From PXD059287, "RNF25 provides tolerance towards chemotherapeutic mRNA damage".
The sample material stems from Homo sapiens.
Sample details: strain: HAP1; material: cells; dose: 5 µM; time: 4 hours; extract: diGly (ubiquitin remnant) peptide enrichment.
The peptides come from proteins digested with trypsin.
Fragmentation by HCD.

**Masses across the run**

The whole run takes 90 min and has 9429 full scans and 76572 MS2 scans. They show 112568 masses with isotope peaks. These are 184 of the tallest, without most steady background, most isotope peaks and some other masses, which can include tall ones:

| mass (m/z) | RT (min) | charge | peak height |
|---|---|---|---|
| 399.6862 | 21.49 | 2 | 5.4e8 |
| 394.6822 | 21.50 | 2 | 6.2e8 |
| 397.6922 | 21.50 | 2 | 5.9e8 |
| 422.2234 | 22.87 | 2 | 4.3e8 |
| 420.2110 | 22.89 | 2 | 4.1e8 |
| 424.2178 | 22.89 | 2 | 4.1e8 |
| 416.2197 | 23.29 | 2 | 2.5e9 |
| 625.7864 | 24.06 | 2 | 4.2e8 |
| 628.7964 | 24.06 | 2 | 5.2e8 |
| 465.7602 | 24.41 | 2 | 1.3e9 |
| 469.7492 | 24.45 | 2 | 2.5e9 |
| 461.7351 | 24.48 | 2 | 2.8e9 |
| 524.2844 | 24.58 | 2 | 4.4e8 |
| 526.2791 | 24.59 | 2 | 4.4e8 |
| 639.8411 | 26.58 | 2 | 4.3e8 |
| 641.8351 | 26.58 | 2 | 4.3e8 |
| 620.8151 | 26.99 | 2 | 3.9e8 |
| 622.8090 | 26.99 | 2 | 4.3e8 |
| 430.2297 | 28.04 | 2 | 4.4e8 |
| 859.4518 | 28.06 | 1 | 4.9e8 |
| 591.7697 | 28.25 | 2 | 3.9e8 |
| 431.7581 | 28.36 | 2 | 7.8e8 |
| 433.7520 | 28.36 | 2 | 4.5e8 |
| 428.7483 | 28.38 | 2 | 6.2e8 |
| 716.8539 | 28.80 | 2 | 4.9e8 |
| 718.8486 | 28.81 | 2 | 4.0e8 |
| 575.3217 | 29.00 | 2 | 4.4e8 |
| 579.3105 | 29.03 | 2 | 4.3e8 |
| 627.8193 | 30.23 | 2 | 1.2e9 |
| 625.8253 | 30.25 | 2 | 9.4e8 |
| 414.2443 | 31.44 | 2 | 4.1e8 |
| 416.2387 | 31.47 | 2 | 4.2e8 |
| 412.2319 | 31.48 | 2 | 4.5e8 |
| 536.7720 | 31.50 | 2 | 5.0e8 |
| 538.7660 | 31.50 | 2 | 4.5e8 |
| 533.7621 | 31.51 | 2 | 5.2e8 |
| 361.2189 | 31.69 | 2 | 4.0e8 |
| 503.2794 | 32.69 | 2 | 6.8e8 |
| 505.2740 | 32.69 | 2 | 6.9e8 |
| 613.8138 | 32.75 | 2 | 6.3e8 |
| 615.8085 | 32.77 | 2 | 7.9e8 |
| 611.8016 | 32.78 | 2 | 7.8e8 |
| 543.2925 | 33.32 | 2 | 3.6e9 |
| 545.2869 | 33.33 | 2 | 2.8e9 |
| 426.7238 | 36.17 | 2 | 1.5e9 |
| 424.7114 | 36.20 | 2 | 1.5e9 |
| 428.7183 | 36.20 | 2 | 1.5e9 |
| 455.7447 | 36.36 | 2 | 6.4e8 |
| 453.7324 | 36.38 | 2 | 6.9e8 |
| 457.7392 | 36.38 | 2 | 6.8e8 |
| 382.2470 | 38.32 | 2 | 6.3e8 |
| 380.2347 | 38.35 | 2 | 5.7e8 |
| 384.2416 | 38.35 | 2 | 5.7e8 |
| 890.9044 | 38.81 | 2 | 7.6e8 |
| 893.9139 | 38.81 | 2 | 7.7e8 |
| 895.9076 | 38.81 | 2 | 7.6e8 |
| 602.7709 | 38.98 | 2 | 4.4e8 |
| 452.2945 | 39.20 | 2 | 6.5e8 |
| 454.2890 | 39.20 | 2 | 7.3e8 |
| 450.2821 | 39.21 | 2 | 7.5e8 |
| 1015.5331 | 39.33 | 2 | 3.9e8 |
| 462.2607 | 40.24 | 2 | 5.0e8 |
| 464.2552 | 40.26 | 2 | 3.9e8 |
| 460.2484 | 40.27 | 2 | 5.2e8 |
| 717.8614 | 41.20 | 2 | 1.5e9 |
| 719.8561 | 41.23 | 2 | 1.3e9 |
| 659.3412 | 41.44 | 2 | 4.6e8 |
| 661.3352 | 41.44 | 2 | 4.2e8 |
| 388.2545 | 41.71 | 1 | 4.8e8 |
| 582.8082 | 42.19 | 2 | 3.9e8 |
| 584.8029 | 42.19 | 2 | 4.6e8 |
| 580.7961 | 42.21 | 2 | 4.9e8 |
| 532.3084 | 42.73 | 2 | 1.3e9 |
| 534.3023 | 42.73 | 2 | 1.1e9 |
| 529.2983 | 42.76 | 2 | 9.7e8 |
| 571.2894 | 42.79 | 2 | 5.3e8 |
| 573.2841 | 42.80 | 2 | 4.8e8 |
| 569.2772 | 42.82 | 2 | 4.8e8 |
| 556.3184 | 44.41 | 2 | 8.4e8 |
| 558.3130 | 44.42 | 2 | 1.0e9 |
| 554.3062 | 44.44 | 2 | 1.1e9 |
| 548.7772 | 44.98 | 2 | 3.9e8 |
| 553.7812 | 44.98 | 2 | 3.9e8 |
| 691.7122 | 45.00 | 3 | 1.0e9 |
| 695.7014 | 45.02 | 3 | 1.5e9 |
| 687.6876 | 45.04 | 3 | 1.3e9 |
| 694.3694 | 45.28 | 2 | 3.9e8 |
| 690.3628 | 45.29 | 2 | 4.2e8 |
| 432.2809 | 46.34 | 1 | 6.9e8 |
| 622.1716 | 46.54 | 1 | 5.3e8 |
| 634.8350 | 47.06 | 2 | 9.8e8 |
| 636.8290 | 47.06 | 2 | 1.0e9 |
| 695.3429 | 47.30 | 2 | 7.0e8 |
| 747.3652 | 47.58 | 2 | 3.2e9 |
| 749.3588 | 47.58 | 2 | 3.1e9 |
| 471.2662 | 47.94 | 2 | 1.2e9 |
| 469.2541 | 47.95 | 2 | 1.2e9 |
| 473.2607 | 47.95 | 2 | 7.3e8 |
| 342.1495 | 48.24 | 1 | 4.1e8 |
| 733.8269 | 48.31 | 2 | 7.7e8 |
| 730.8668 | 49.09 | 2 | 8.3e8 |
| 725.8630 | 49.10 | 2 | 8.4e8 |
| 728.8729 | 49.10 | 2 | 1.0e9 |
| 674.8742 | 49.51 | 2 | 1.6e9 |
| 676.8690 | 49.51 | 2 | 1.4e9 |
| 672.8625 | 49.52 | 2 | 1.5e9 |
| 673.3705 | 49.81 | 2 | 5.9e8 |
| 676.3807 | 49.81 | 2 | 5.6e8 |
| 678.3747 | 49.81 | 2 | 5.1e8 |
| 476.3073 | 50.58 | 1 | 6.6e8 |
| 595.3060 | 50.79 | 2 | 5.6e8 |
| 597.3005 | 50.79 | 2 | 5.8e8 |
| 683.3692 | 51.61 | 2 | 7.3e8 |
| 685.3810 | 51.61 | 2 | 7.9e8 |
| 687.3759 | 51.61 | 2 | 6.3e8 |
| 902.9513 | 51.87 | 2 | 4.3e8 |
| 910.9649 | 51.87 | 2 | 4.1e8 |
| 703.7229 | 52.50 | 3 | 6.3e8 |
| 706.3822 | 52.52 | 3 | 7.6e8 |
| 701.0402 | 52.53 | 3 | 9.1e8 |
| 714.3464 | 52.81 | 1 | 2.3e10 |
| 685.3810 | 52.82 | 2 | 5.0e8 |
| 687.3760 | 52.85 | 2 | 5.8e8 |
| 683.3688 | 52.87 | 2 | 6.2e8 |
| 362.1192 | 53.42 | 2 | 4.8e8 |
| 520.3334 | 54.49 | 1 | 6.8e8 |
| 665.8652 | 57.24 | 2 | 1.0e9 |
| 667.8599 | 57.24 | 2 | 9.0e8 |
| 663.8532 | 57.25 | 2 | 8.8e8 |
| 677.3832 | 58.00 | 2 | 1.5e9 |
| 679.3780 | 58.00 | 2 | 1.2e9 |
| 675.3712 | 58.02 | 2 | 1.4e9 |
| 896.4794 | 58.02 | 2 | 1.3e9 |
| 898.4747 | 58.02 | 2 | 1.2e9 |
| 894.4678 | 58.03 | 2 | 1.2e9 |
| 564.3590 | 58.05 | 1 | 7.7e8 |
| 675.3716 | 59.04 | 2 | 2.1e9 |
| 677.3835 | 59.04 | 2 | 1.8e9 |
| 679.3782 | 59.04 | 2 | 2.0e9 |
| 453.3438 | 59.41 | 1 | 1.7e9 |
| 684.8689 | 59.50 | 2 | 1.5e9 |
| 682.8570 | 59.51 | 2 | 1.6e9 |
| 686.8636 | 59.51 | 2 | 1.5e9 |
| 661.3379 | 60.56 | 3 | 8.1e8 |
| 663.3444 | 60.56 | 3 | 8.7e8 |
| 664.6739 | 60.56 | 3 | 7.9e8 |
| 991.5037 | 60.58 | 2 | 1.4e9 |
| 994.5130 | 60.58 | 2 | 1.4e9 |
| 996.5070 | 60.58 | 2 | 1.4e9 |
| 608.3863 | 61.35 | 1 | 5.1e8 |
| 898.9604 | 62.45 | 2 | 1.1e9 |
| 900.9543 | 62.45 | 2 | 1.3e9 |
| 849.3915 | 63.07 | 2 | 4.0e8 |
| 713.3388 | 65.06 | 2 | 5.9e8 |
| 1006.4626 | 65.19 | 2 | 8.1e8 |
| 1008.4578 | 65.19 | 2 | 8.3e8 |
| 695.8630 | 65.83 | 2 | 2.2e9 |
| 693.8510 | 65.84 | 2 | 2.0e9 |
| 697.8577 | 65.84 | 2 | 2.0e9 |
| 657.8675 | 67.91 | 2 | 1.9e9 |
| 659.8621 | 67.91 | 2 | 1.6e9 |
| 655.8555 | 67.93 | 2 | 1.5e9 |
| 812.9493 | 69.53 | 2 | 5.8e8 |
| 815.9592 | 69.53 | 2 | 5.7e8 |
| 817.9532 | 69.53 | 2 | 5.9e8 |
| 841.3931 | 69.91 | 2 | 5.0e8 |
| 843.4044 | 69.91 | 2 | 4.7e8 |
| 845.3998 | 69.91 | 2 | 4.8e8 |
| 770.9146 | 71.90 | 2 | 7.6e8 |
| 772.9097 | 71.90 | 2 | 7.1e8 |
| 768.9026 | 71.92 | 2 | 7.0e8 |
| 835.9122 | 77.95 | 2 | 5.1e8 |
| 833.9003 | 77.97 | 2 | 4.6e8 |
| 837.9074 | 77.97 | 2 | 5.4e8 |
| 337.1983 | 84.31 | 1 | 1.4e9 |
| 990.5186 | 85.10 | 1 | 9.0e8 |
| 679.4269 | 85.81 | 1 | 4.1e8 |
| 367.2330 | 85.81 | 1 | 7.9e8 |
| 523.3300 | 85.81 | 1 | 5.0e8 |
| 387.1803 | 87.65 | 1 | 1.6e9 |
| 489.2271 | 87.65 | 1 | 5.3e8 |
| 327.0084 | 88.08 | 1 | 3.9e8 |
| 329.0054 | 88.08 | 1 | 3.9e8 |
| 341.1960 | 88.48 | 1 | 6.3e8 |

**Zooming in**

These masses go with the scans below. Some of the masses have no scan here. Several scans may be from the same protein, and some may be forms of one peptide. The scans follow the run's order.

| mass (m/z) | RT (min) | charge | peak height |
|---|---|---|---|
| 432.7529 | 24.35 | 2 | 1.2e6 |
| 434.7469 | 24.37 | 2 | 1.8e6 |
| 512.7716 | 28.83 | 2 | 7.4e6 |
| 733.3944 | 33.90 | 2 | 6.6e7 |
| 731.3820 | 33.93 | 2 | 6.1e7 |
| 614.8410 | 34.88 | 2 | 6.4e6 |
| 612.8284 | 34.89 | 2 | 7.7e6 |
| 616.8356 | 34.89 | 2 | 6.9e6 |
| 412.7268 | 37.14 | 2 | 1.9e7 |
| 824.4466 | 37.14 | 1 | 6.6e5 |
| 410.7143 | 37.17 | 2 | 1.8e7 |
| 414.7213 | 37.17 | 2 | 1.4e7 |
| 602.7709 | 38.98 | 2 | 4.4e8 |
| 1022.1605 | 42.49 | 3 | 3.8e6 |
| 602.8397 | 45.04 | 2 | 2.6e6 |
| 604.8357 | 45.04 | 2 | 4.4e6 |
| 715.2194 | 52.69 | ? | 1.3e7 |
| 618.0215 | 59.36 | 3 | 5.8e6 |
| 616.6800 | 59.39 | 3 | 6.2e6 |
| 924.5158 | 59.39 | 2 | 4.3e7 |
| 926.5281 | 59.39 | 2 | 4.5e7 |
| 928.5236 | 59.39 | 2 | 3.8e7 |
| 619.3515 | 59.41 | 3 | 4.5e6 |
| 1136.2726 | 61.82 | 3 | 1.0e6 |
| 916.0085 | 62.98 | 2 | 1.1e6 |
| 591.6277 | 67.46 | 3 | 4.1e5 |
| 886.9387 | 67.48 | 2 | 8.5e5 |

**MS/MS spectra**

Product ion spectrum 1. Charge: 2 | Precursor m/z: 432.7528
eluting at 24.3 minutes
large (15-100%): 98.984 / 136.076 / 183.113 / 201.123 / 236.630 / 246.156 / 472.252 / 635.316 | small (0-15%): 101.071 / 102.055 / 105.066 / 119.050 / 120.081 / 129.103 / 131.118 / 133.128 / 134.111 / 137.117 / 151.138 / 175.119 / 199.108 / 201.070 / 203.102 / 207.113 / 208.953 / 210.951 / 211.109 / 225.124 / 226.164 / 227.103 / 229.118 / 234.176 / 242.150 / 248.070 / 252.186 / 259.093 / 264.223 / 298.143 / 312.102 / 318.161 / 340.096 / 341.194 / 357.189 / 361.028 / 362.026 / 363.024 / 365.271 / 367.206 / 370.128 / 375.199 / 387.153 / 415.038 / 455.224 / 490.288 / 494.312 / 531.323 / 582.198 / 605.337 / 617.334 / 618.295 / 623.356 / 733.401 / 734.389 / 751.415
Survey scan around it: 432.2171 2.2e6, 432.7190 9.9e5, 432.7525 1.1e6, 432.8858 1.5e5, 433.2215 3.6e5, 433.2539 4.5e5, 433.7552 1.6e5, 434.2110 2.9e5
Peak annotations:
151.138 y1
252.186 y2
365.271 y3
494.312 y4
623.356 y5
751.415 y6
242.150 b2
133.128 y1-H2O
134.111 y1-NH3
234.176 y2-H2O
733.401 y6-H2O
734.389 y6-NH3
367.206 y6-H2O(2+)
225.124 b2-NH3
101.071 imm(Q)
102.055 imm(E)
Candidate sequences:
* LQEEITK(+4.03) 0.45
* IQEEITK(+4.03) 0.45
Leucine and isoleucine cannot be told apart here.
Source protein: Versican core protein (VCAN, P13611) (or a close relative)

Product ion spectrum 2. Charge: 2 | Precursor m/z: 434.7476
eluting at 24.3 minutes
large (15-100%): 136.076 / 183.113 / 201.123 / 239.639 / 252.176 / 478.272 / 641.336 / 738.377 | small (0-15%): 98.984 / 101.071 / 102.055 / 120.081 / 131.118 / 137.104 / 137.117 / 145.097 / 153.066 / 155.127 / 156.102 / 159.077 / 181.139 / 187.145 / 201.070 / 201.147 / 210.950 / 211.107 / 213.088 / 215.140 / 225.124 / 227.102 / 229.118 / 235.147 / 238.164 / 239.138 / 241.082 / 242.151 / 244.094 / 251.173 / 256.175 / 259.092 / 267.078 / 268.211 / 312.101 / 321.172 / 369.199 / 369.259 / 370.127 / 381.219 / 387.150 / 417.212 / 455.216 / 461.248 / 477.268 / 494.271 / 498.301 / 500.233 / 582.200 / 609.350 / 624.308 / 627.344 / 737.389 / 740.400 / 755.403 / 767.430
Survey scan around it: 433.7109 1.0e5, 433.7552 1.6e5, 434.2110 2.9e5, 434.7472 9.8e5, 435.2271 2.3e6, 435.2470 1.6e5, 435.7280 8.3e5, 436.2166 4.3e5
Peak annotations:
155.127 y1
256.175 y2
369.259 y3
498.301 y4
627.344 y5
755.403 y6
242.151 b2
500.233 b4
137.117 y1-H2O
238.164 y2-H2O
737.389 y6-H2O
738.377 y6-NH3
369.199 y6-H2O(2+)
225.124 b2-NH3
101.071 imm(Q)
102.055 imm(E)
Candidate sequences:
* LQEEITK(+8.01) 0.50
* IQEEITK(+8.01) 0.50
Leucine and isoleucine cannot be told apart here.
Source protein: Versican core protein (VCAN, P13611) (or a close relative)

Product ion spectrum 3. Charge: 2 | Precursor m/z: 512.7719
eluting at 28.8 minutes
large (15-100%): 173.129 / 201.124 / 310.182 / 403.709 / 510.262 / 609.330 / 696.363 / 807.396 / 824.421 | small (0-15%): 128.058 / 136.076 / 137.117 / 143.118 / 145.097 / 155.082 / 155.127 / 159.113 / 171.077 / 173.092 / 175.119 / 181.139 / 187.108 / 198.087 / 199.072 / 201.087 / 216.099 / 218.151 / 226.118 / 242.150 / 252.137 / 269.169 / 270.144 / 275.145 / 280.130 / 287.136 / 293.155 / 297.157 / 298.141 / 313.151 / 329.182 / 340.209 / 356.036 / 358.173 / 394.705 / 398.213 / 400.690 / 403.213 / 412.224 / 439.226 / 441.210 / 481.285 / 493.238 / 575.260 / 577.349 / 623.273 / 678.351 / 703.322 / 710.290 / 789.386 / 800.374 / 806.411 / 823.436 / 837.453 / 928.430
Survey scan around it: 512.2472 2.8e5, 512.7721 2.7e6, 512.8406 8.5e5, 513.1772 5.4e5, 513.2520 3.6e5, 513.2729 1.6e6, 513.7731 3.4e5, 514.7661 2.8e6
Peak annotations:
181.139 y1
310.182 y2
439.226 y3
510.262 y4
609.330 y5
696.363 y6
824.421 y7
201.124 b2
329.182 b3
293.155 y2-NH3
493.238 y4-NH3
678.351 y6-H2O
806.411 y7-H2O
807.396 y7-NH3
403.709 y7-H2O(2+)
173.129 a2
159.113 int(SV-CO)
173.092 int(AE-CO)
187.108 int(SV)
198.087 int(QS-H2O)
201.087 int(AE)
216.099 int(QS)
242.150 int(LQ)
Candidate sequences:
* SLQSVAEER(+6.02) 0.99
Source protein: Large ribosomal subunit protein eL15 (RPL15, P61313)

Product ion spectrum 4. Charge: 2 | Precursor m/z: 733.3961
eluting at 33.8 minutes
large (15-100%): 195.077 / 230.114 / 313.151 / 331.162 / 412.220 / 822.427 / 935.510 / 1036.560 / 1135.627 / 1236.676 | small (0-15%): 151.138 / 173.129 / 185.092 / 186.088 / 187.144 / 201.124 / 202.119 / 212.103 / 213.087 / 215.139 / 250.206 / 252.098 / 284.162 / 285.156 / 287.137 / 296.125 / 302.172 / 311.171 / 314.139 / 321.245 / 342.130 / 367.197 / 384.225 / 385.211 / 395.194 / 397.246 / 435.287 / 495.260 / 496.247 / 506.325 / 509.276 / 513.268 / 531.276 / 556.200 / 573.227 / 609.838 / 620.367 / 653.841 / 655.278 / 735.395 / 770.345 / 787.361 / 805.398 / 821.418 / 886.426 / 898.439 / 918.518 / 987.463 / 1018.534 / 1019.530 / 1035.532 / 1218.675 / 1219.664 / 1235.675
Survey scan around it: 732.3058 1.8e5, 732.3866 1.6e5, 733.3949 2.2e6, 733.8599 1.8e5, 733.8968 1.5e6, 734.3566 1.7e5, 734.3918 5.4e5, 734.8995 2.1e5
Peak annotations:
151.138 y1
250.206 y2
321.245 y3
435.287 y4
506.325 y5
620.367 y6
735.395 y7
822.427 y8
935.510 y9
1036.560 y10
1135.627 y11
1236.676 y12
230.114 b2
331.162 b3
531.276 b5
805.398 y8-NH3
1019.530 y10-NH3
1218.675 y12-H2O
609.838 y12-H2O(2+)
212.103 b2-H2O
213.087 b2-NH3
313.151 b3-H2O
412.220 b4-H2O
513.268 b5-H2O
202.119 a2
173.129 int(TV-CO)
186.088 int(NA)
187.144 int(TI-CO)
201.124 int(TV)
215.139 int(TI)
284.162 int(TVT-H2O)
285.156 int(NAV)
302.172 int(TVT)
Candidate sequences:
* TQTVTISDNANAVK(+4.03) 0.99
Source protein: Protein 4.1 (EPB41, P11171)

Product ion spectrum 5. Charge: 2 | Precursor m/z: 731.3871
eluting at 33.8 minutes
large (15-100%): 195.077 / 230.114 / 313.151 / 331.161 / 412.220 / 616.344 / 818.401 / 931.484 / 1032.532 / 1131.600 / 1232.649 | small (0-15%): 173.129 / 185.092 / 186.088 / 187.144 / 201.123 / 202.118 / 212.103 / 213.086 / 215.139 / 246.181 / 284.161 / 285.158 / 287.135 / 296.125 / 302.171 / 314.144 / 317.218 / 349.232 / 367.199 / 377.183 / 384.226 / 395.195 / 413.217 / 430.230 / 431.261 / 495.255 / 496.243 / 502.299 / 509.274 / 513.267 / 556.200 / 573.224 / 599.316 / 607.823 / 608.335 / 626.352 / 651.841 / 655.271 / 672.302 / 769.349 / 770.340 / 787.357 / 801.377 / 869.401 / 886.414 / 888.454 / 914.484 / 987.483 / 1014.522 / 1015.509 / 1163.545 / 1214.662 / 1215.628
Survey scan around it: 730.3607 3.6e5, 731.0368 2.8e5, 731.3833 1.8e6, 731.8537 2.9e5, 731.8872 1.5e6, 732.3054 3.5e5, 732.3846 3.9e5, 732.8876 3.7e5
Against scan 4, this peptide measures about 4.02 Da lighter. Shared peaks include scan 4's b2 and b3. Moved by the same mass: that scan's y2 to 246.181, y3 to 317.218, y4 to 431.261, y5 to 502.299, y6 to 616.344.
Peak annotations:
246.181 y2
317.218 y3
431.261 y4
502.299 y5
616.344 y6
818.401 y8
931.484 y9
1032.532 y10
1131.600 y11
1232.649 y12
230.114 b2
331.161 b3
430.230 b4
599.316 y6-NH3
801.377 y8-NH3
1014.522 y10-H2O
1015.509 y10-NH3
1215.628 y12-NH3
607.823 y12-H2O(2+)
212.103 b2-H2O
213.086 b2-NH3
313.151 b3-H2O
412.220 b4-H2O
513.267 b5-H2O
626.352 b6-H2O
202.118 a2
173.129 int(TV-CO)
186.088 int(NA)
187.144 int(TI-CO)
201.123 int(TV)
215.139 int(TI)
284.161 int(TVT-H2O)
285.158 int(NAV)
302.171 int(TVT)
Candidate sequences:
* TQTVTISDNANAVK 0.90
Source protein: Protein 4.1 (EPB41, P11171)

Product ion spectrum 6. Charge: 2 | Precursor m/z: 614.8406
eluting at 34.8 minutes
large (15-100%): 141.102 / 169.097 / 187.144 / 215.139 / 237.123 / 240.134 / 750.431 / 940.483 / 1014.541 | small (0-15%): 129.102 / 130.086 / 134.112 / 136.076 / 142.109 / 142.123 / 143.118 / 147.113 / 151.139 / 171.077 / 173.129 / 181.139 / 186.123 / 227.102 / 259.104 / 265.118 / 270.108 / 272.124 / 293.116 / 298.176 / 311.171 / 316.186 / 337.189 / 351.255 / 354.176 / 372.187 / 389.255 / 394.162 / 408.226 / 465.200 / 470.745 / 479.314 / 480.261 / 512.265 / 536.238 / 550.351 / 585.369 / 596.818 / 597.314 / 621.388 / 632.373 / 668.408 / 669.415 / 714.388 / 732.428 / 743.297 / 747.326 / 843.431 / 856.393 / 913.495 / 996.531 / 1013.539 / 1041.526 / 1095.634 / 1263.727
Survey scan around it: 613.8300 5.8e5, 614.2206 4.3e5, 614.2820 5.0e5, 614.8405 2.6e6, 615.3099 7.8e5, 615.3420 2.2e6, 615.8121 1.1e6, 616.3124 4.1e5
Peak annotations:
151.139 y1
351.255 y3
479.314 y4
550.351 y5
621.388 y6
750.431 y7
913.495 y8
1014.541 y9
215.139 b2
316.186 b3
134.112 y1-NH3
996.531 y9-H2O
298.176 b3-H2O
187.144 a2
237.123 int(TY-CO)
265.118 int(TY)
272.124 int(EAA)
293.116 int(YE)
372.187 int(AAQT)
394.162 int(TYE)
465.200 int(TYEA)
136.076 imm(Y)
Candidate sequences:
* TITYEAAQTVK(+4.03) 0.99
Source protein: a variant or close relative of Protein 4.1 (EPB41, P11171)

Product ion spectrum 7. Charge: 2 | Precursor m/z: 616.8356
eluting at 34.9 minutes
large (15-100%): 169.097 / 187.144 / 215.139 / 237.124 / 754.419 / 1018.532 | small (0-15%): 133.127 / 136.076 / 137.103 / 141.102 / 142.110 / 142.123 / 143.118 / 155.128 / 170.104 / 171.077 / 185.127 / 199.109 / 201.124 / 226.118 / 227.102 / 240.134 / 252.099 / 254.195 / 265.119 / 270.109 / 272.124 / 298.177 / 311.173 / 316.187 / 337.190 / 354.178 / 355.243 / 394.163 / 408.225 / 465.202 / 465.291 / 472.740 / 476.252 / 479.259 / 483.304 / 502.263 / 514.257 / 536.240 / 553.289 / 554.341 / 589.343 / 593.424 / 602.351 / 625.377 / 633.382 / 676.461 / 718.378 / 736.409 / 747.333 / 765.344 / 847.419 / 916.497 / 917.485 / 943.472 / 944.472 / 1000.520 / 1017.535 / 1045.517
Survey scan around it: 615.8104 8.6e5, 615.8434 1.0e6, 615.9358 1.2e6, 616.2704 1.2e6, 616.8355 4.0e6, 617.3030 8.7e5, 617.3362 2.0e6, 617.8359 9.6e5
Compared with scan 6, the neutral mass is about 3.99 Da heavier. The peaks in common include that scan's b2 and b3. Moved by the same mass: that scan's y1 to 155.128, y3 to 355.243, y4 to 483.304, y5 to 554.341, y6 to 625.377.
Peak annotations:
155.128 y1
254.195 y2
355.243 y3
483.304 y4
554.341 y5
625.377 y6
754.419 y7
917.485 y8
1018.532 y9
215.139 b2
316.187 b3
465.291 y4-H2O
736.409 y7-H2O
1000.520 y9-H2O
298.177 b3-H2O
187.144 a2
201.124 int(TV)
237.124 int(TY-CO)
265.119 int(TY)
272.124 int(EAA)
394.163 int(TYE)
465.202 int(TYEA)
136.076 imm(Y)
Candidate sequences:
* TITYEAAQTVK(+8.01) 0.99
Source protein: a variant or close relative of Protein 4.1 (EPB41, P11171)

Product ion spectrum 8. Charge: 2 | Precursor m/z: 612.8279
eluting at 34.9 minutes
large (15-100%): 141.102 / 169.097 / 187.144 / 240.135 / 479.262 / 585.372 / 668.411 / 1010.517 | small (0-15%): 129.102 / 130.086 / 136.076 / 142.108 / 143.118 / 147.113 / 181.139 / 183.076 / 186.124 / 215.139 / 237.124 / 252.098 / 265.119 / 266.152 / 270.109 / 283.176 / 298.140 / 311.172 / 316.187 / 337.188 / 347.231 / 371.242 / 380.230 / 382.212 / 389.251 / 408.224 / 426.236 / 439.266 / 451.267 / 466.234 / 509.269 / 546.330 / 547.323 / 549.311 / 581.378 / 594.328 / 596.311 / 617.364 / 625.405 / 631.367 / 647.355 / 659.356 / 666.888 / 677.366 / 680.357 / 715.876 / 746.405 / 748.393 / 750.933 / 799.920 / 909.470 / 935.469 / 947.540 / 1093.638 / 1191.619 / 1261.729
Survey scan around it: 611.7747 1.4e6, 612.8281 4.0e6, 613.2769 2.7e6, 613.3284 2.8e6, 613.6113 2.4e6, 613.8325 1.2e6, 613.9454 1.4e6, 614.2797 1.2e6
Against scan 6, the neutral mass is about 4.03 Da lighter. Recurring here: scan 6's b2 and b3. Moved by the same mass: that scan's y1 to 147.113, y3 to 347.231, y5 to 546.330, y6 to 617.364, y7 to 746.405.
Peak annotations:
147.113 y1
347.231 y3
546.330 y5
617.364 y6
746.405 y7
909.470 y8
1010.517 y9
215.139 b2
316.187 b3
129.102 y1-H2O
130.086 y1-NH3
187.144 a2
136.076 imm(Y)
Candidate sequences:
* TITYEAAQTVK 0.99
Source protein: a variant or close relative of Protein 4.1 (EPB41, P11171)

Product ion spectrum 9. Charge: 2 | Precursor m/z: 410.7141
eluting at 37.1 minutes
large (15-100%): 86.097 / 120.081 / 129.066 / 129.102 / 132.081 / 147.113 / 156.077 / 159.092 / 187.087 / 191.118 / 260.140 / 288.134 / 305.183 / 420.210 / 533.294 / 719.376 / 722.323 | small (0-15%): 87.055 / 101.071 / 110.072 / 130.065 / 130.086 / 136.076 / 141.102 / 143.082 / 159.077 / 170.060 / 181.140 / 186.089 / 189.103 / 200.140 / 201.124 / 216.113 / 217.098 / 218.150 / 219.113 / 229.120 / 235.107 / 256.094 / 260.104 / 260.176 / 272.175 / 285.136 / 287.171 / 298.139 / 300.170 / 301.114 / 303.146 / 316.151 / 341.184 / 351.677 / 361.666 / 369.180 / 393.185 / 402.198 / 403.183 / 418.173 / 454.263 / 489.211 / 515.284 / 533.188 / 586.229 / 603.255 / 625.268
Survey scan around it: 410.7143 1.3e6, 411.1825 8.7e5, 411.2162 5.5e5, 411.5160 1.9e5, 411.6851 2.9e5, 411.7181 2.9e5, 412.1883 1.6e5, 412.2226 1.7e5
Peak annotations:
147.113 y1
218.150 y2
305.183 y3
420.210 y4
533.294 y5
719.376 y6
288.134 b2
129.102 y1-H2O
130.086 y1-NH3
200.140 y2-H2O
201.124 y2-NH3
287.171 y3-H2O
403.183 y4-NH3
515.284 y5-H2O
351.677 y6-NH3(2+)
260.140 a2
402.198 parent-NH3(2+)
159.077 int(SA)
229.120 int(LD)
272.175 int(WL-CO)
298.139 int(LDS-H2O)
300.170 int(WL)
316.151 int(LDS)
86.097 imm(L/I)
159.092 imm(W)
Candidate sequences:
* TWLDSAK 0.99
Source protein: Protein 4.1 (EPB41, P11171)

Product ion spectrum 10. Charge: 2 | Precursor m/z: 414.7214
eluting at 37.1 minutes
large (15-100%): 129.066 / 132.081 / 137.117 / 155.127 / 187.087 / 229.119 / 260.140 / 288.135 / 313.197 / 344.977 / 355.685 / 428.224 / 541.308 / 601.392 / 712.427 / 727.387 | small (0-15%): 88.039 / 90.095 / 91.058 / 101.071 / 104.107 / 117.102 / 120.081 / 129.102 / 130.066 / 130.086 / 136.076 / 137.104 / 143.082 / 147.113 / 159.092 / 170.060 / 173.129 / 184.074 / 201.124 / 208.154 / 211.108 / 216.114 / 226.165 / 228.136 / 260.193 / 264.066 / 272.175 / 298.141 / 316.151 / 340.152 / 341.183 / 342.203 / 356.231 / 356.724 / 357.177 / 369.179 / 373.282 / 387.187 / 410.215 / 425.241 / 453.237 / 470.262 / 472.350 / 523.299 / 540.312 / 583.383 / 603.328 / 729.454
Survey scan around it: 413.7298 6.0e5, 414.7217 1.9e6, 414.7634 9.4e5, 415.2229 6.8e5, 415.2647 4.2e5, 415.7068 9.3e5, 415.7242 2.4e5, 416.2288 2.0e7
Compared with scan 9, this peptide measures about 8.01 Da heavier. Recurring here: scan 9's b2. Shifted by that mass: scan 9's y1 to 155.127, y2 to 226.165, y3 to 313.197, y4 to 428.224, y5 to 541.308.
Peak annotations:
155.127 y1
226.165 y2
313.197 y3
428.224 y4
541.308 y5
727.387 y6
288.135 b2
137.117 y1-H2O
208.154 y2-H2O
410.215 y4-H2O
523.299 y5-H2O
355.685 y6-NH3(2+)
260.140 a2
201.124 int(LD-CO)
229.119 int(LD)
298.141 int(LDS-H2O)
316.151 int(LDS)
387.187 int(LDSA)
88.039 imm(D)
159.092 imm(W)
Candidate sequences:
* TWLDSAK(+8.01) 0.99
Source protein: Protein 4.1 (EPB41, P11171)

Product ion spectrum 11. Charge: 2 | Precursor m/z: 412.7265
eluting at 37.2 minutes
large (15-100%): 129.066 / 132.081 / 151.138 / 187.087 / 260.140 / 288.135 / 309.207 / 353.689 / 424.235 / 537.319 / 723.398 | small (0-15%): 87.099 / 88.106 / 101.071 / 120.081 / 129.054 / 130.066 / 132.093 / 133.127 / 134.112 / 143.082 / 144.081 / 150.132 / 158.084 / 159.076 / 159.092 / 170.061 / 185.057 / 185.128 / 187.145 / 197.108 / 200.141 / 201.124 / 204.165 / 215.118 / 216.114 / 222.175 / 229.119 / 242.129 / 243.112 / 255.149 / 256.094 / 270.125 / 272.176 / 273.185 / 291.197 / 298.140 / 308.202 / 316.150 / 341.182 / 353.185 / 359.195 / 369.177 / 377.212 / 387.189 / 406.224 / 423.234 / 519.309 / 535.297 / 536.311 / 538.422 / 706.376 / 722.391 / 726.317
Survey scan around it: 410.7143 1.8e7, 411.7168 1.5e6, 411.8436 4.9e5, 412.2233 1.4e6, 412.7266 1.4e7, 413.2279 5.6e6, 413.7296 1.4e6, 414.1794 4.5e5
Against scan 9, the neutral mass is about 4.02 Da heavier. Shared peaks include scan 9's b2. Moved by the same mass: scan 9's y1 to 151.138, y2 to 222.175, y3 to 309.207, y4 to 424.235, y5 to 537.319.
Peak annotations:
151.138 y1
222.175 y2
309.207 y3
424.235 y4
537.319 y5
723.398 y6
288.135 b2
133.127 y1-H2O
134.112 y1-NH3
204.165 y2-H2O
291.197 y3-H2O
406.224 y4-H2O
519.309 y5-H2O
706.376 y6-NH3
353.689 y6-NH3(2+)
270.125 b2-H2O
260.140 a2
159.076 int(SA)
201.124 int(LD-CO)
229.119 int(LD)
298.140 int(LDS-H2O)
316.150 int(LDS)
387.189 int(LDSA)
159.092 imm(W)
Candidate sequences:
* TWLDSAK(+4.03) 0.99
Source protein: Protein 4.1 (EPB41, P11171)

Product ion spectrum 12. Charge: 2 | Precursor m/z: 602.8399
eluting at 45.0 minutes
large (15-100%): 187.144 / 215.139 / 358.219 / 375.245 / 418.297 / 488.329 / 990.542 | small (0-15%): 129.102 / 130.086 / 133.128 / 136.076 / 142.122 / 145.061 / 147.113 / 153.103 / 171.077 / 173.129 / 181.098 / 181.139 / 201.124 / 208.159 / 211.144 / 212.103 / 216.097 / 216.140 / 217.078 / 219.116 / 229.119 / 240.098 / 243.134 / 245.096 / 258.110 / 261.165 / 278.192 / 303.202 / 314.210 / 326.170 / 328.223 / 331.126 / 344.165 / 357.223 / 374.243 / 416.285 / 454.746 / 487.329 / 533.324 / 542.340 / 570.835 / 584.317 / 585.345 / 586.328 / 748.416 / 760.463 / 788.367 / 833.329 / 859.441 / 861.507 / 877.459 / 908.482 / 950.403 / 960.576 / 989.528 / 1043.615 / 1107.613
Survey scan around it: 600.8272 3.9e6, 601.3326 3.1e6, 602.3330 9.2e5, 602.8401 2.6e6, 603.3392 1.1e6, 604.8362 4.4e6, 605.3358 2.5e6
Peak annotations:
208.159 y2
418.297 y4
533.324 y5
748.416 y7
877.459 y8
990.542 y9
215.139 b2
328.223 b3
133.128 y1-H2O
859.441 y8-H2O
187.144 a2
326.170 int(DPL)
331.126 int(SQD)
216.140 b2 iso1
Candidate sequences:
* TILESQDPLGK(+4.03) 0.99
Source protein: tRNA pseudouridine synthase-like 1 (PUSL1, Q8N0Z8)

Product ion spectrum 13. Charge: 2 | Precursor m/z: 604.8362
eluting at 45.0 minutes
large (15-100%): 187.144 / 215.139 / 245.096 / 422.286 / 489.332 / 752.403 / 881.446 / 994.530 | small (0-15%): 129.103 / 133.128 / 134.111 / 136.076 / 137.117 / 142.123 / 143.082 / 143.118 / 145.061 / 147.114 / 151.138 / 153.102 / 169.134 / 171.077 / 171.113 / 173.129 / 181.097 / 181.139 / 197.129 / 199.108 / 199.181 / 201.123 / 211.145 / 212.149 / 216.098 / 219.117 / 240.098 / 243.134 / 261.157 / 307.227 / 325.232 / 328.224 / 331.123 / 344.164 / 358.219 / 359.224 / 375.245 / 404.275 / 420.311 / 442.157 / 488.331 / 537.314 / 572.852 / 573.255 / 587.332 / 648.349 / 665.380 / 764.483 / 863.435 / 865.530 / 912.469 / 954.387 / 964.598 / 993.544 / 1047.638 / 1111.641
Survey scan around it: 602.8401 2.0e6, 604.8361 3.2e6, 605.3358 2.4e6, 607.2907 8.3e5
Relative to scan 12, the neutral mass is about 3.99 Da heavier. The peaks in common include that scan's b2 and b3. Shifted by that mass: that scan's y2 to 212.149, y4 to 422.286, y5 to 537.314, y7 to 752.403, y8 to 881.446.
Peak annotations:
212.149 y2
325.232 y3
422.286 y4
537.314 y5
752.403 y7
881.446 y8
994.530 y9
215.139 b2
328.224 b3
137.117 y1-H2O
404.275 y4-H2O
648.349 y6-NH3
863.435 y8-H2O
197.129 b2-H2O
187.144 a2
143.118 int(LG-CO)
171.113 int(LG)
211.145 int(PL)
216.098 int(SQ)
243.134 int(LE)
331.123 int(SQD)
Candidate sequences:
* TILESQDPLGK(+8.01) 0.99
Source protein: tRNA pseudouridine synthase-like 1 (PUSL1, Q8N0Z8)

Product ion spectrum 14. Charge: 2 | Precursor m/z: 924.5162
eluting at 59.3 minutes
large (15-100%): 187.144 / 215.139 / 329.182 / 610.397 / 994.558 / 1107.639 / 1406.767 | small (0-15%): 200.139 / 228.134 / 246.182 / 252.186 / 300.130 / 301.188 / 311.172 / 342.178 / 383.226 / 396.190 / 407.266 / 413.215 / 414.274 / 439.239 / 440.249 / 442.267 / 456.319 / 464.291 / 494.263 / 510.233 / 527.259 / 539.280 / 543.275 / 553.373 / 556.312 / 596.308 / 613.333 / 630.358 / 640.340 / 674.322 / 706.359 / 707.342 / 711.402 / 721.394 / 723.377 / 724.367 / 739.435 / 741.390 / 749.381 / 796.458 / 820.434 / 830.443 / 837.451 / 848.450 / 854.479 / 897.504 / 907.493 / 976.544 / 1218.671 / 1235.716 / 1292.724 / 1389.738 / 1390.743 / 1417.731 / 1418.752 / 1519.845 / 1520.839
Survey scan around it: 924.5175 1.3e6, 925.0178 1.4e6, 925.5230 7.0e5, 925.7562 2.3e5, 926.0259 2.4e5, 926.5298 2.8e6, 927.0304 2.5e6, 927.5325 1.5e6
Peak annotations:
246.182 y2
456.319 y4
553.373 y5
610.397 y6
739.435 y7
796.458 y8
897.504 y9
994.558 y10
1107.639 y11
1292.724 y13
1406.767 y14
1519.845 y15
215.139 b2
329.182 b3
442.267 b4
556.312 b5
613.333 b6
741.390 b7
854.479 b8
440.249 y9-H2O(2+)
976.544 y10-H2O
1218.671 y12-NH3
1389.738 y14-NH3
311.172 b3-H2O
539.280 b5-NH3
596.308 b6-NH3
723.377 b7-H2O
724.367 b7-NH3
837.451 b8-NH3
187.144 a2
301.188 a3
414.274 a4
200.139 int(LN-CO)
228.134 int(LN)
300.130 int(NGQ)
342.178 int(NIN)
407.266 int(PPLV)
413.215 int(INGQ)
1390.743 y14-NH3 iso1
1520.839 y15 iso1
Candidate sequences:
* TLNINGQIPTGEGPPLVK 0.99
Source protein: Protein 4.1 (EPB41, P11171)

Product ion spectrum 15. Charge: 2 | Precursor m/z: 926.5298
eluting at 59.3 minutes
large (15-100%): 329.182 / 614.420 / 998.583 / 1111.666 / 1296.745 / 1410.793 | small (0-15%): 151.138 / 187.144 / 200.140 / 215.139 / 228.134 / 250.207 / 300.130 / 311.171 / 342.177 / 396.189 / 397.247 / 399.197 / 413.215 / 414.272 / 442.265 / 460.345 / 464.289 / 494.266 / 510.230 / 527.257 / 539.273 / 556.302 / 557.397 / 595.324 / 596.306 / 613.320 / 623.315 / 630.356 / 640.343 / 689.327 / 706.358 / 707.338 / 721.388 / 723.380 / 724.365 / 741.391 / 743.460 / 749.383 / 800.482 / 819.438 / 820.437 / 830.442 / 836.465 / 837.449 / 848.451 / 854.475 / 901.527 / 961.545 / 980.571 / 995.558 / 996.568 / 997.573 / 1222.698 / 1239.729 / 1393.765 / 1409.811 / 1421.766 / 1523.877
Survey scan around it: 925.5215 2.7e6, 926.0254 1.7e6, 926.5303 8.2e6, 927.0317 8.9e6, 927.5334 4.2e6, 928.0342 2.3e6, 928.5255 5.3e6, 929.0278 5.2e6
Compared with scan 14, this peptide measures about 4.03 Da heavier. The peaks in common include scan 14's b2, b3, b4, b5, b7 and b8. Moved by the same mass: that scan's y2 to 250.207, y4 to 460.345, y5 to 557.397, y6 to 614.420, y7 to 743.460.
Peak annotations:
151.138 y1
250.207 y2
460.345 y4
557.397 y5
614.420 y6
743.460 y7
800.482 y8
901.527 y9
998.583 y10
1111.666 y11
1239.729 y12
1296.745 y13
1410.793 y14
1523.877 y15
215.139 b2
329.182 b3
442.265 b4
556.302 b5
741.391 b7
854.475 b8
980.571 y10-H2O
1222.698 y12-NH3
1393.765 y14-NH3
311.171 b3-H2O
595.324 b6-H2O
596.306 b6-NH3
723.380 b7-H2O
724.365 b7-NH3
836.465 b8-H2O
837.449 b8-NH3
187.144 a2
414.272 a4
200.140 int(LN-CO)
228.134 int(LN)
300.130 int(NGQ)
342.177 int(NIN)
399.197 int(NING)
413.215 int(INGQ)
Candidate sequences:
* TLNINGQIPTGEGPPLVK(+4.03) 0.99
Source protein: Protein 4.1 (EPB41, P11171)

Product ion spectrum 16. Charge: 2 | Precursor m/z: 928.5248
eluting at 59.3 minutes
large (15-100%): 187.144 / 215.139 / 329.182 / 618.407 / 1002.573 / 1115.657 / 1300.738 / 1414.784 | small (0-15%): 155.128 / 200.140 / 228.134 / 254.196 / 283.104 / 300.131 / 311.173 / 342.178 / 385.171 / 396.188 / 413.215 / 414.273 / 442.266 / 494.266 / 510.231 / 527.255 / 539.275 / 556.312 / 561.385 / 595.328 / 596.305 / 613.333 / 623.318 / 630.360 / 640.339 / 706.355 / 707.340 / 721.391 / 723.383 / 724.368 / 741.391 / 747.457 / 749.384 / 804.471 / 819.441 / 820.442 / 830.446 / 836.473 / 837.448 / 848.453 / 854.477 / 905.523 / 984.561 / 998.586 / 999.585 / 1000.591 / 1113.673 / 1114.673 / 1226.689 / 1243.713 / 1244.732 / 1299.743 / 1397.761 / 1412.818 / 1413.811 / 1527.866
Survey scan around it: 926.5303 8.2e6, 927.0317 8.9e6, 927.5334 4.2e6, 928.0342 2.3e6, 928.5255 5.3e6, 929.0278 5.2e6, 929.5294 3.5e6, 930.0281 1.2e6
Compared with scan 14, the neutral mass is about 8.02 Da heavier. The peaks in common include scan 14's b2, b3, b4, b5, b6, b7 and b8. Shifted by that mass: that scan's y2 to 254.196, y5 to 561.385, y6 to 618.407, y7 to 747.457, y8 to 804.471.
Peak annotations:
155.128 y1
254.196 y2
561.385 y5
618.407 y6
747.457 y7
804.471 y8
905.523 y9
1002.573 y10
1115.657 y11
1243.713 y12
1300.738 y13
1414.784 y14
1527.866 y15
215.139 b2
329.182 b3
442.266 b4
556.312 b5
613.333 b6
741.391 b7
854.477 b8
984.561 y10-H2O
1226.689 y12-NH3
1397.761 y14-NH3
311.173 b3-H2O
595.328 b6-H2O
596.305 b6-NH3
723.383 b7-H2O
724.368 b7-NH3
836.473 b8-H2O
837.448 b8-NH3
187.144 a2
414.273 a4
200.140 int(LN-CO)
228.134 int(LN)
300.131 int(NGQ)
342.178 int(NIN)
385.171 int(PTGE)
413.215 int(INGQ)
Candidate sequences:
* TLNINGQIPTGEGPPLVK(+8.01) 0.99
Source protein: Protein 4.1 (EPB41, P11171)

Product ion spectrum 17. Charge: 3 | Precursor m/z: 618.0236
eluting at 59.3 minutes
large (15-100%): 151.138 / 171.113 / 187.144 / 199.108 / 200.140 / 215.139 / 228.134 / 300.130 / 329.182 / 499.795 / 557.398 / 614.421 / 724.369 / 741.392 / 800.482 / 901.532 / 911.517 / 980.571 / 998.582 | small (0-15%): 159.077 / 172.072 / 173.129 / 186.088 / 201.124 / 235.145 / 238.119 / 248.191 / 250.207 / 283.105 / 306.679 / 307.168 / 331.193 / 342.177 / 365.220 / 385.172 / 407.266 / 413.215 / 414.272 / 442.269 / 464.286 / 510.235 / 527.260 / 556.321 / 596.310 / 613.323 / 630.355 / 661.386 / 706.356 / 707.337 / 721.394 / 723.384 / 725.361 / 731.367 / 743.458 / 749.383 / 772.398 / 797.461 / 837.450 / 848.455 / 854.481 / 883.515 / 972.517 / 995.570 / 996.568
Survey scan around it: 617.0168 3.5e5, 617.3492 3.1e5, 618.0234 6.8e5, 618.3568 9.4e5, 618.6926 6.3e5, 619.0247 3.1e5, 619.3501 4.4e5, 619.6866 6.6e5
The same neutral mass as scan 15, in a different charge state and at about the same time. Recurring here: scan 15's y1, y2, y5, y6, y7, y8, y9 and y10.
Peak annotations:
151.138 y1
250.207 y2
557.398 y5
614.421 y6
743.458 y7
800.482 y8
901.532 y9
998.582 y10
499.795 y10(2+)
215.139 b2
329.182 b3
442.269 b4
741.392 b7
854.481 b8
883.515 y9-H2O
980.571 y10-H2O
596.310 b6-NH3
723.384 b7-H2O
724.369 b7-NH3
837.450 b8-NH3
187.144 a2
414.272 a4
159.077 int(TG)
171.113 int(PT-CO)
172.072 int(NG)
186.088 int(GQ)
199.108 int(PT)
200.140 int(LN-CO)
228.134 int(LN)
300.130 int(NGQ)
342.177 int(NIN)
365.220 int(GPPL)
385.172 int(PTGE)
407.266 int(PPLV)
413.215 int(INGQ)
Candidate sequences:
* TLNINGQIPTGEGPPLVK(+4.03) 0.99
Source protein: Protein 4.1 (EPB41, P11171)

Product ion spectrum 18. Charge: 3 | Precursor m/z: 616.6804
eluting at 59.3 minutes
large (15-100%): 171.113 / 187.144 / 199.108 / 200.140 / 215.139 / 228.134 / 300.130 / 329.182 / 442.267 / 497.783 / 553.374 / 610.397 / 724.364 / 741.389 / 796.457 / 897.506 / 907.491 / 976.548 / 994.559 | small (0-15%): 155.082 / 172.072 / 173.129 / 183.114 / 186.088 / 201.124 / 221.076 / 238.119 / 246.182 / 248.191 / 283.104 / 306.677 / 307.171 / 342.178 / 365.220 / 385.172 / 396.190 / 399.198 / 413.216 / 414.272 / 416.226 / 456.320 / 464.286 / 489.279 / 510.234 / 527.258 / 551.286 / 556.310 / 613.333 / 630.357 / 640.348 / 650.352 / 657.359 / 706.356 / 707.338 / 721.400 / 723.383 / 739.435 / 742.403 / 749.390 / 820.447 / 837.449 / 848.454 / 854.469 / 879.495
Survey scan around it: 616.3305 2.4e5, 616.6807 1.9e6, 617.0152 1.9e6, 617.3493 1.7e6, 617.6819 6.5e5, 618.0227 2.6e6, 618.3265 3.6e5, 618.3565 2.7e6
The same neutral mass as scan 14, in a different charge state and at about the same time. Recurring here: scan 14's y2, y4, y5, y6, y7, y8, y9 and y10.
Peak annotations:
246.182 y2
456.320 y4
553.374 y5
610.397 y6
739.435 y7
796.457 y8
897.506 y9
994.559 y10
497.783 y10(2+)
215.139 b2
329.182 b3
442.267 b4
556.310 b5
613.333 b6
741.389 b7
854.469 b8
879.495 y9-H2O
976.548 y10-H2O
723.383 b7-H2O
724.364 b7-NH3
837.449 b8-NH3
187.144 a2
414.272 a4
155.082 int(GP)
171.113 int(PT-CO)
172.072 int(NG)
186.088 int(GQ)
199.108 int(PT)
200.140 int(LN-CO)
228.134 int(LN)
300.130 int(NGQ)
342.178 int(NIN)
365.220 int(GPPL)
385.172 int(PTGE)
399.198 int(NING)
413.216 int(INGQ)
Candidate sequences:
* TLNINGQIPTGEGPPLVK 0.99
Source protein: Protein 4.1 (EPB41, P11171)

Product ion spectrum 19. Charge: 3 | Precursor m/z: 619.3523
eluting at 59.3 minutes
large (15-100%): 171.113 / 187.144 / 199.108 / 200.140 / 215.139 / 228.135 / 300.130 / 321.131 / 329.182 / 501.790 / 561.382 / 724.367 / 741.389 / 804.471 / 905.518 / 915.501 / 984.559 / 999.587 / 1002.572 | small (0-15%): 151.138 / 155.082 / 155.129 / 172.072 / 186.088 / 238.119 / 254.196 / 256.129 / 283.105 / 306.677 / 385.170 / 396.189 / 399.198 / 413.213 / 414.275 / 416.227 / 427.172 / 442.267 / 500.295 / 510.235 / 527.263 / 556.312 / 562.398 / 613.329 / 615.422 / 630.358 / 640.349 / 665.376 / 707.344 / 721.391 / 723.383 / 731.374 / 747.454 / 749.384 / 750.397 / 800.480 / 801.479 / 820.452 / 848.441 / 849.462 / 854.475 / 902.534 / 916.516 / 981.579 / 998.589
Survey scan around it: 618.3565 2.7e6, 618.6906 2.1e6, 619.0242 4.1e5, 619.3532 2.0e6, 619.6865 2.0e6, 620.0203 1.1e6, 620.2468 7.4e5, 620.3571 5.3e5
The same neutral mass as scan 16, in a different charge state and at about the same time. The peaks in common include that scan's b8, y1, y2, y5, y7, y8, y9 and y10.
Peak annotations:
155.129 y1
254.196 y2
561.382 y5
747.454 y7
804.471 y8
905.518 y9
1002.572 y10
501.790 y10(2+)
215.139 b2
329.182 b3
442.267 b4
556.312 b5
613.329 b6
741.389 b7
854.475 b8
984.559 y10-H2O
723.383 b7-H2O
724.367 b7-NH3
187.144 a2
414.275 a4
155.082 int(GP)
171.113 int(PT-CO)
172.072 int(NG)
186.088 int(GQ)
199.108 int(PT)
200.140 int(LN-CO)
228.135 int(LN)
238.119 int(PTG-H2O)
256.129 int(PTG)
300.130 int(NGQ)
385.170 int(PTGE)
399.198 int(NING)
413.213 int(INGQ)
Candidate sequences:
* TLNINGQIPTGEGPPLVK(+8.01) 0.99
Source protein: Protein 4.1 (EPB41, P11171)

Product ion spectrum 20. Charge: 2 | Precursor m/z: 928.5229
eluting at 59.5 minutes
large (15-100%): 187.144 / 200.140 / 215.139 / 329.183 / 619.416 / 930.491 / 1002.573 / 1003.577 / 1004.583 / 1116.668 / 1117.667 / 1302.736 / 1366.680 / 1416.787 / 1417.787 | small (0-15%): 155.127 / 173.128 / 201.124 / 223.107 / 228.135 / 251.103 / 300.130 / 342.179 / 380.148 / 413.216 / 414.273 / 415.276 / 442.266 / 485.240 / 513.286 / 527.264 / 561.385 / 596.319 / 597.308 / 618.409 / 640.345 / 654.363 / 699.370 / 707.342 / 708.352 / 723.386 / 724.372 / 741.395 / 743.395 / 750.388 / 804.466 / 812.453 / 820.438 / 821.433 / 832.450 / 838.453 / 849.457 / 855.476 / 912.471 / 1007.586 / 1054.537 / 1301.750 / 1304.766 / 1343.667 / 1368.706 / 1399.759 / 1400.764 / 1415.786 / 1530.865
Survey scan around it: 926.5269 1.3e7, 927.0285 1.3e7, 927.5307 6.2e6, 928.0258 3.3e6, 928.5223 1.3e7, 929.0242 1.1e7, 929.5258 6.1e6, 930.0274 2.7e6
The same precursor as scan 16 and at about the same time. Shared peaks include scan 16's b3, b4, b7, y1, y5, y6, y8 and y10.
Peak annotations:
155.127 y1
561.385 y5
618.409 y6
804.466 y8
1002.573 y10
215.139 b2
329.183 b3
442.266 b4
741.395 b7
812.453 y16-H2O(2+)
723.386 b7-H2O
187.144 a2
414.273 a4
300.130 int(NGQ)
342.179 int(NIN)
413.216 int(INGQ)
Candidate sequences:
* TLNINGQIPTGEGPPLVK(+8.01) 0.99
Source protein: Protein 4.1 (EPB41, P11171)

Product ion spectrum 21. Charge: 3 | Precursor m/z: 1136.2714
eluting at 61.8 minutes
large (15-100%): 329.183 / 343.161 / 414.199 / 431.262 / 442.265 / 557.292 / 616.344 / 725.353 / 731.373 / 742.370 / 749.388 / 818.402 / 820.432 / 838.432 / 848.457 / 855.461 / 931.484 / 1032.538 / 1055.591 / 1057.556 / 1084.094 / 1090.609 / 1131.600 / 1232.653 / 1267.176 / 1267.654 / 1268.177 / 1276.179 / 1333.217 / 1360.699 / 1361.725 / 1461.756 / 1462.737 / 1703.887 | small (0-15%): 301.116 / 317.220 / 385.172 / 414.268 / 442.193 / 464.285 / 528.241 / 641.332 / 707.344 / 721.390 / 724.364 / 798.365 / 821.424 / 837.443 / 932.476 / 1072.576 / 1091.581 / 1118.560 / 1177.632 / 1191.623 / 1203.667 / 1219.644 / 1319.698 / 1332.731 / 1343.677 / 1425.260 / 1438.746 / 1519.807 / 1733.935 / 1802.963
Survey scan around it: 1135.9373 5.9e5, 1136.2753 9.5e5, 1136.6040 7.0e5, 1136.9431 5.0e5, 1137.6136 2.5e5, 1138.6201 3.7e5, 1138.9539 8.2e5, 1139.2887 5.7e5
Peak annotations:
317.220 y3
431.262 y4
616.344 y6
731.373 y7
818.402 y8
931.484 y9
1032.538 y10
1131.600 y11
1232.653 y12
1360.699 y13
1461.756 y14
1703.887 y15
1802.963 y16
1055.591 y19(2+)
1084.094 y20(2+)
1276.179 y24(2+)
1332.731 y25(2+)
1425.260 y27(2+)
329.183 b3
442.265 b4
557.292 b5
742.370 b7
855.461 b8
1343.677 y13-NH3
1267.176 y24-H2O(2+)
1267.654 y24-NH3(2+)
724.364 b7-H2O
725.353 b7-NH3
837.443 b8-H2O
838.432 b8-NH3
301.116 int(N(+0.98)GQ)
343.161 int(NIN(+0.98))
385.172 int(PTGE)
414.199 int(IN(+0.98)GQ)
442.193 int(PTGEG)
Candidate sequences:
* TLNIN(+0.98)GQIPTGEGPPLVK(+114.04)TQTVTISDNANAVK at M+1 0.90
Source protein: Protein 4.1 (EPB41, P11171)

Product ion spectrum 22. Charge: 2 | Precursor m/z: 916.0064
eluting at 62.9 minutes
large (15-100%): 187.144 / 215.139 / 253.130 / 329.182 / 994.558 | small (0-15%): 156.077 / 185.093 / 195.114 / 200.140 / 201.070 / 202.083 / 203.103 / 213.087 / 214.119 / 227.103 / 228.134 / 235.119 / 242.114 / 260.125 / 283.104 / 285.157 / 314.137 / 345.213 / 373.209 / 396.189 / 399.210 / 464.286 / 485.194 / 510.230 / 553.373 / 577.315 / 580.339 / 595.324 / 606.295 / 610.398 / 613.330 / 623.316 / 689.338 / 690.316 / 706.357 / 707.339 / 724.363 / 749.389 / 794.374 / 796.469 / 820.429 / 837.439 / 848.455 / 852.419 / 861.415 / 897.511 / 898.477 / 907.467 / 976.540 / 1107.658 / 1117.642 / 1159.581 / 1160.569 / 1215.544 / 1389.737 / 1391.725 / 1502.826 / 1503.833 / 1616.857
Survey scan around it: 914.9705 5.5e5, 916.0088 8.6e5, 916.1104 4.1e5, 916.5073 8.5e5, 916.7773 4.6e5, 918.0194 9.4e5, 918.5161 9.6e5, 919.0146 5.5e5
Against scan 14, this peptide measures about 17.02 Da lighter. The peaks in common include that scan's b2, b3, b6, y5, y6, y9 and y10. Shifted by that mass: that scan's b7 to 724.363, y14 to 1389.737, y15 to 1502.826.
Peak annotations:
553.373 y5
610.398 y6
897.511 y9
994.558 y10
1389.737 y14
1502.826 y15
1616.857 y16
215.139 b2
329.182 b3
613.330 b6
724.363 b7
837.439 b8
976.540 y10-H2O
595.324 b6-H2O
706.357 b7-H2O
707.339 b7-NH3
820.429 b8-NH3
187.144 a2
195.114 int(PP)
200.140 int(LN-CO)
228.134 int(LN)
283.104 int(NGQ(-17.03))
285.157 int(ING)
396.189 int(INGQ(-17.03))
1503.833 y15 iso1
Candidate sequences:
* TLNINGQ(-17.03)IPTGEGPPLVK 0.70
Source protein: Protein 4.1 (EPB41, P11171), if the peptide is right

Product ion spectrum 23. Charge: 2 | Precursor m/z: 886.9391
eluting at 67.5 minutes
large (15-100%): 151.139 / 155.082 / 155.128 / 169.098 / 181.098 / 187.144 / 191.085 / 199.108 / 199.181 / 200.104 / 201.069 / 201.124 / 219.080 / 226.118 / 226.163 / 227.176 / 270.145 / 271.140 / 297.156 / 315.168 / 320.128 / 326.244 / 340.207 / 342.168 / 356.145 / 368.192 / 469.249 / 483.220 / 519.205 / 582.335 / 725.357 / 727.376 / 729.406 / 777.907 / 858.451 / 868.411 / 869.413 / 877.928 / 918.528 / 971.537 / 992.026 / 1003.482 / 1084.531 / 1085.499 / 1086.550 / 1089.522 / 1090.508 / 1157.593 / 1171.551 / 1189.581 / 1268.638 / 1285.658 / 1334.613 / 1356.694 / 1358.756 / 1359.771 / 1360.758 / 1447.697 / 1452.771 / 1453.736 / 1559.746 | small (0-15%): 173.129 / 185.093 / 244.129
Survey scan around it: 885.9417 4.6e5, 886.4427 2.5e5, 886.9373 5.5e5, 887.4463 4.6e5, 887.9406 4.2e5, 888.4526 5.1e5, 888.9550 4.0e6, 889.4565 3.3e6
Peak annotations:
155.128 y1
226.163 y2
340.207 y3
469.249 y4
582.335 y5
729.406 y6
858.451 y7
971.537 y8
1086.550 y9
1157.593 y10
1285.658 y11
1356.694 y12
1453.736 y13
727.376 y13(2+)
777.907 y14(2+)
219.080 b2
320.128 b3
1268.638 y11-NH3
201.069 b2-H2O
191.085 a2
877.928 parent-H2O(2+)
169.098 int(PA)
181.098 int(TP-H2O)
199.108 int(TP)
200.104 int(AQ)
270.145 int(TPA)
271.140 int(AQA)
297.156 int(PAQ)
368.192 int(PAQA)
483.220 int(PAQAD)
Candidate sequences:
* SMTPAQADLEFLENAK(+8.01) 0.99
Source protein: Protein 4.1 (EPB41, P11171)

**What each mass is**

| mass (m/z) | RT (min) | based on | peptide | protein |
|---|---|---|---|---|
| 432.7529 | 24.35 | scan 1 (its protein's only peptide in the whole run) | LQEEITK(+4.03) (I or L uncertain) | VCAN (or a close relative) (rests on one peptide) |
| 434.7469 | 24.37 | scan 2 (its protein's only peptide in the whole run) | LQEEITK(+8.01) (I or L uncertain) | VCAN (or a close relative) (rests on one peptide) |
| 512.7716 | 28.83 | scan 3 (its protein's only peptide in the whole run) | SLQSVAEER(+6.02) | RPL15 (rests on one peptide) |
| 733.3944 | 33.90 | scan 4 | TQTVTISDNANAVK(+4.03) | EPB41 |
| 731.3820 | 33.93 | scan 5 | TQTVTISDNANAVK | EPB41 |
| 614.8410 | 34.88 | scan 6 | TITYEAAQTVK(+4.03) | a variant or close relative of EPB41 |
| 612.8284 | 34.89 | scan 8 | TITYEAAQTVK | a variant or close relative of EPB41 |
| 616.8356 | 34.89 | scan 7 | TITYEAAQTVK(+8.01) | a variant or close relative of EPB41 |
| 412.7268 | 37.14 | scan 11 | TWLDSAK(+4.03) | EPB41 |
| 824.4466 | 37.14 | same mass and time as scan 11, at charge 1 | TWLDSAK(+4.03) | EPB41 |
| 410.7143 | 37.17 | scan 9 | TWLDSAK | EPB41 |
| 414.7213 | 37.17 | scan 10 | TWLDSAK(+8.01) | EPB41 |
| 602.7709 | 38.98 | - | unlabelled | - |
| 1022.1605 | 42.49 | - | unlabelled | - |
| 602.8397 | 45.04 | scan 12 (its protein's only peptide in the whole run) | TILESQDPLGK(+4.03) | PUSL1 (rests on one peptide) |
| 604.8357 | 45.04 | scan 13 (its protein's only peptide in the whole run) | TILESQDPLGK(+8.01) | PUSL1 (rests on one peptide) |
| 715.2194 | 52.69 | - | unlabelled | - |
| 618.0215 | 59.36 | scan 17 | TLNINGQIPTGEGPPLVK(+4.03) | EPB41 |
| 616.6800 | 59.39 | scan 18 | TLNINGQIPTGEGPPLVK | EPB41 |
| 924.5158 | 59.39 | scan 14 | TLNINGQIPTGEGPPLVK | EPB41 |
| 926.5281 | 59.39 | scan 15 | TLNINGQIPTGEGPPLVK(+4.03) | EPB41 |
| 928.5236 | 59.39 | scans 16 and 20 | TLNINGQIPTGEGPPLVK(+8.01) | EPB41 |
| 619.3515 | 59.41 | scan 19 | TLNINGQIPTGEGPPLVK(+8.01) | EPB41 |
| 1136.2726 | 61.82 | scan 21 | TLNIN(+0.98)GQIPTGEGPPLVK(+114.04)TQTVTISDNANAVK at M+1 | EPB41 |
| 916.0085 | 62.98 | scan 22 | TLNINGQ(-17.03)IPTGEGPPLVK (uncertain) | EPB41, if the peptide is right |
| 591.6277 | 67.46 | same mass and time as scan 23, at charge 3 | SMTPAQADLEFLENAK(+8.01) | EPB41 |
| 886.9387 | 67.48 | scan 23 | SMTPAQADLEFLENAK(+8.01) | EPB41 |

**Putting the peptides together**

- Scans 4, 5, 6, 7, 8, 9, 10, 11, 14, 15, 16, 17, 18, 19, 20, 21 and 23: 6 peptides of Protein 4.1 (EPB41, P11171) or of its close relatives. Scan 22 may belong here too.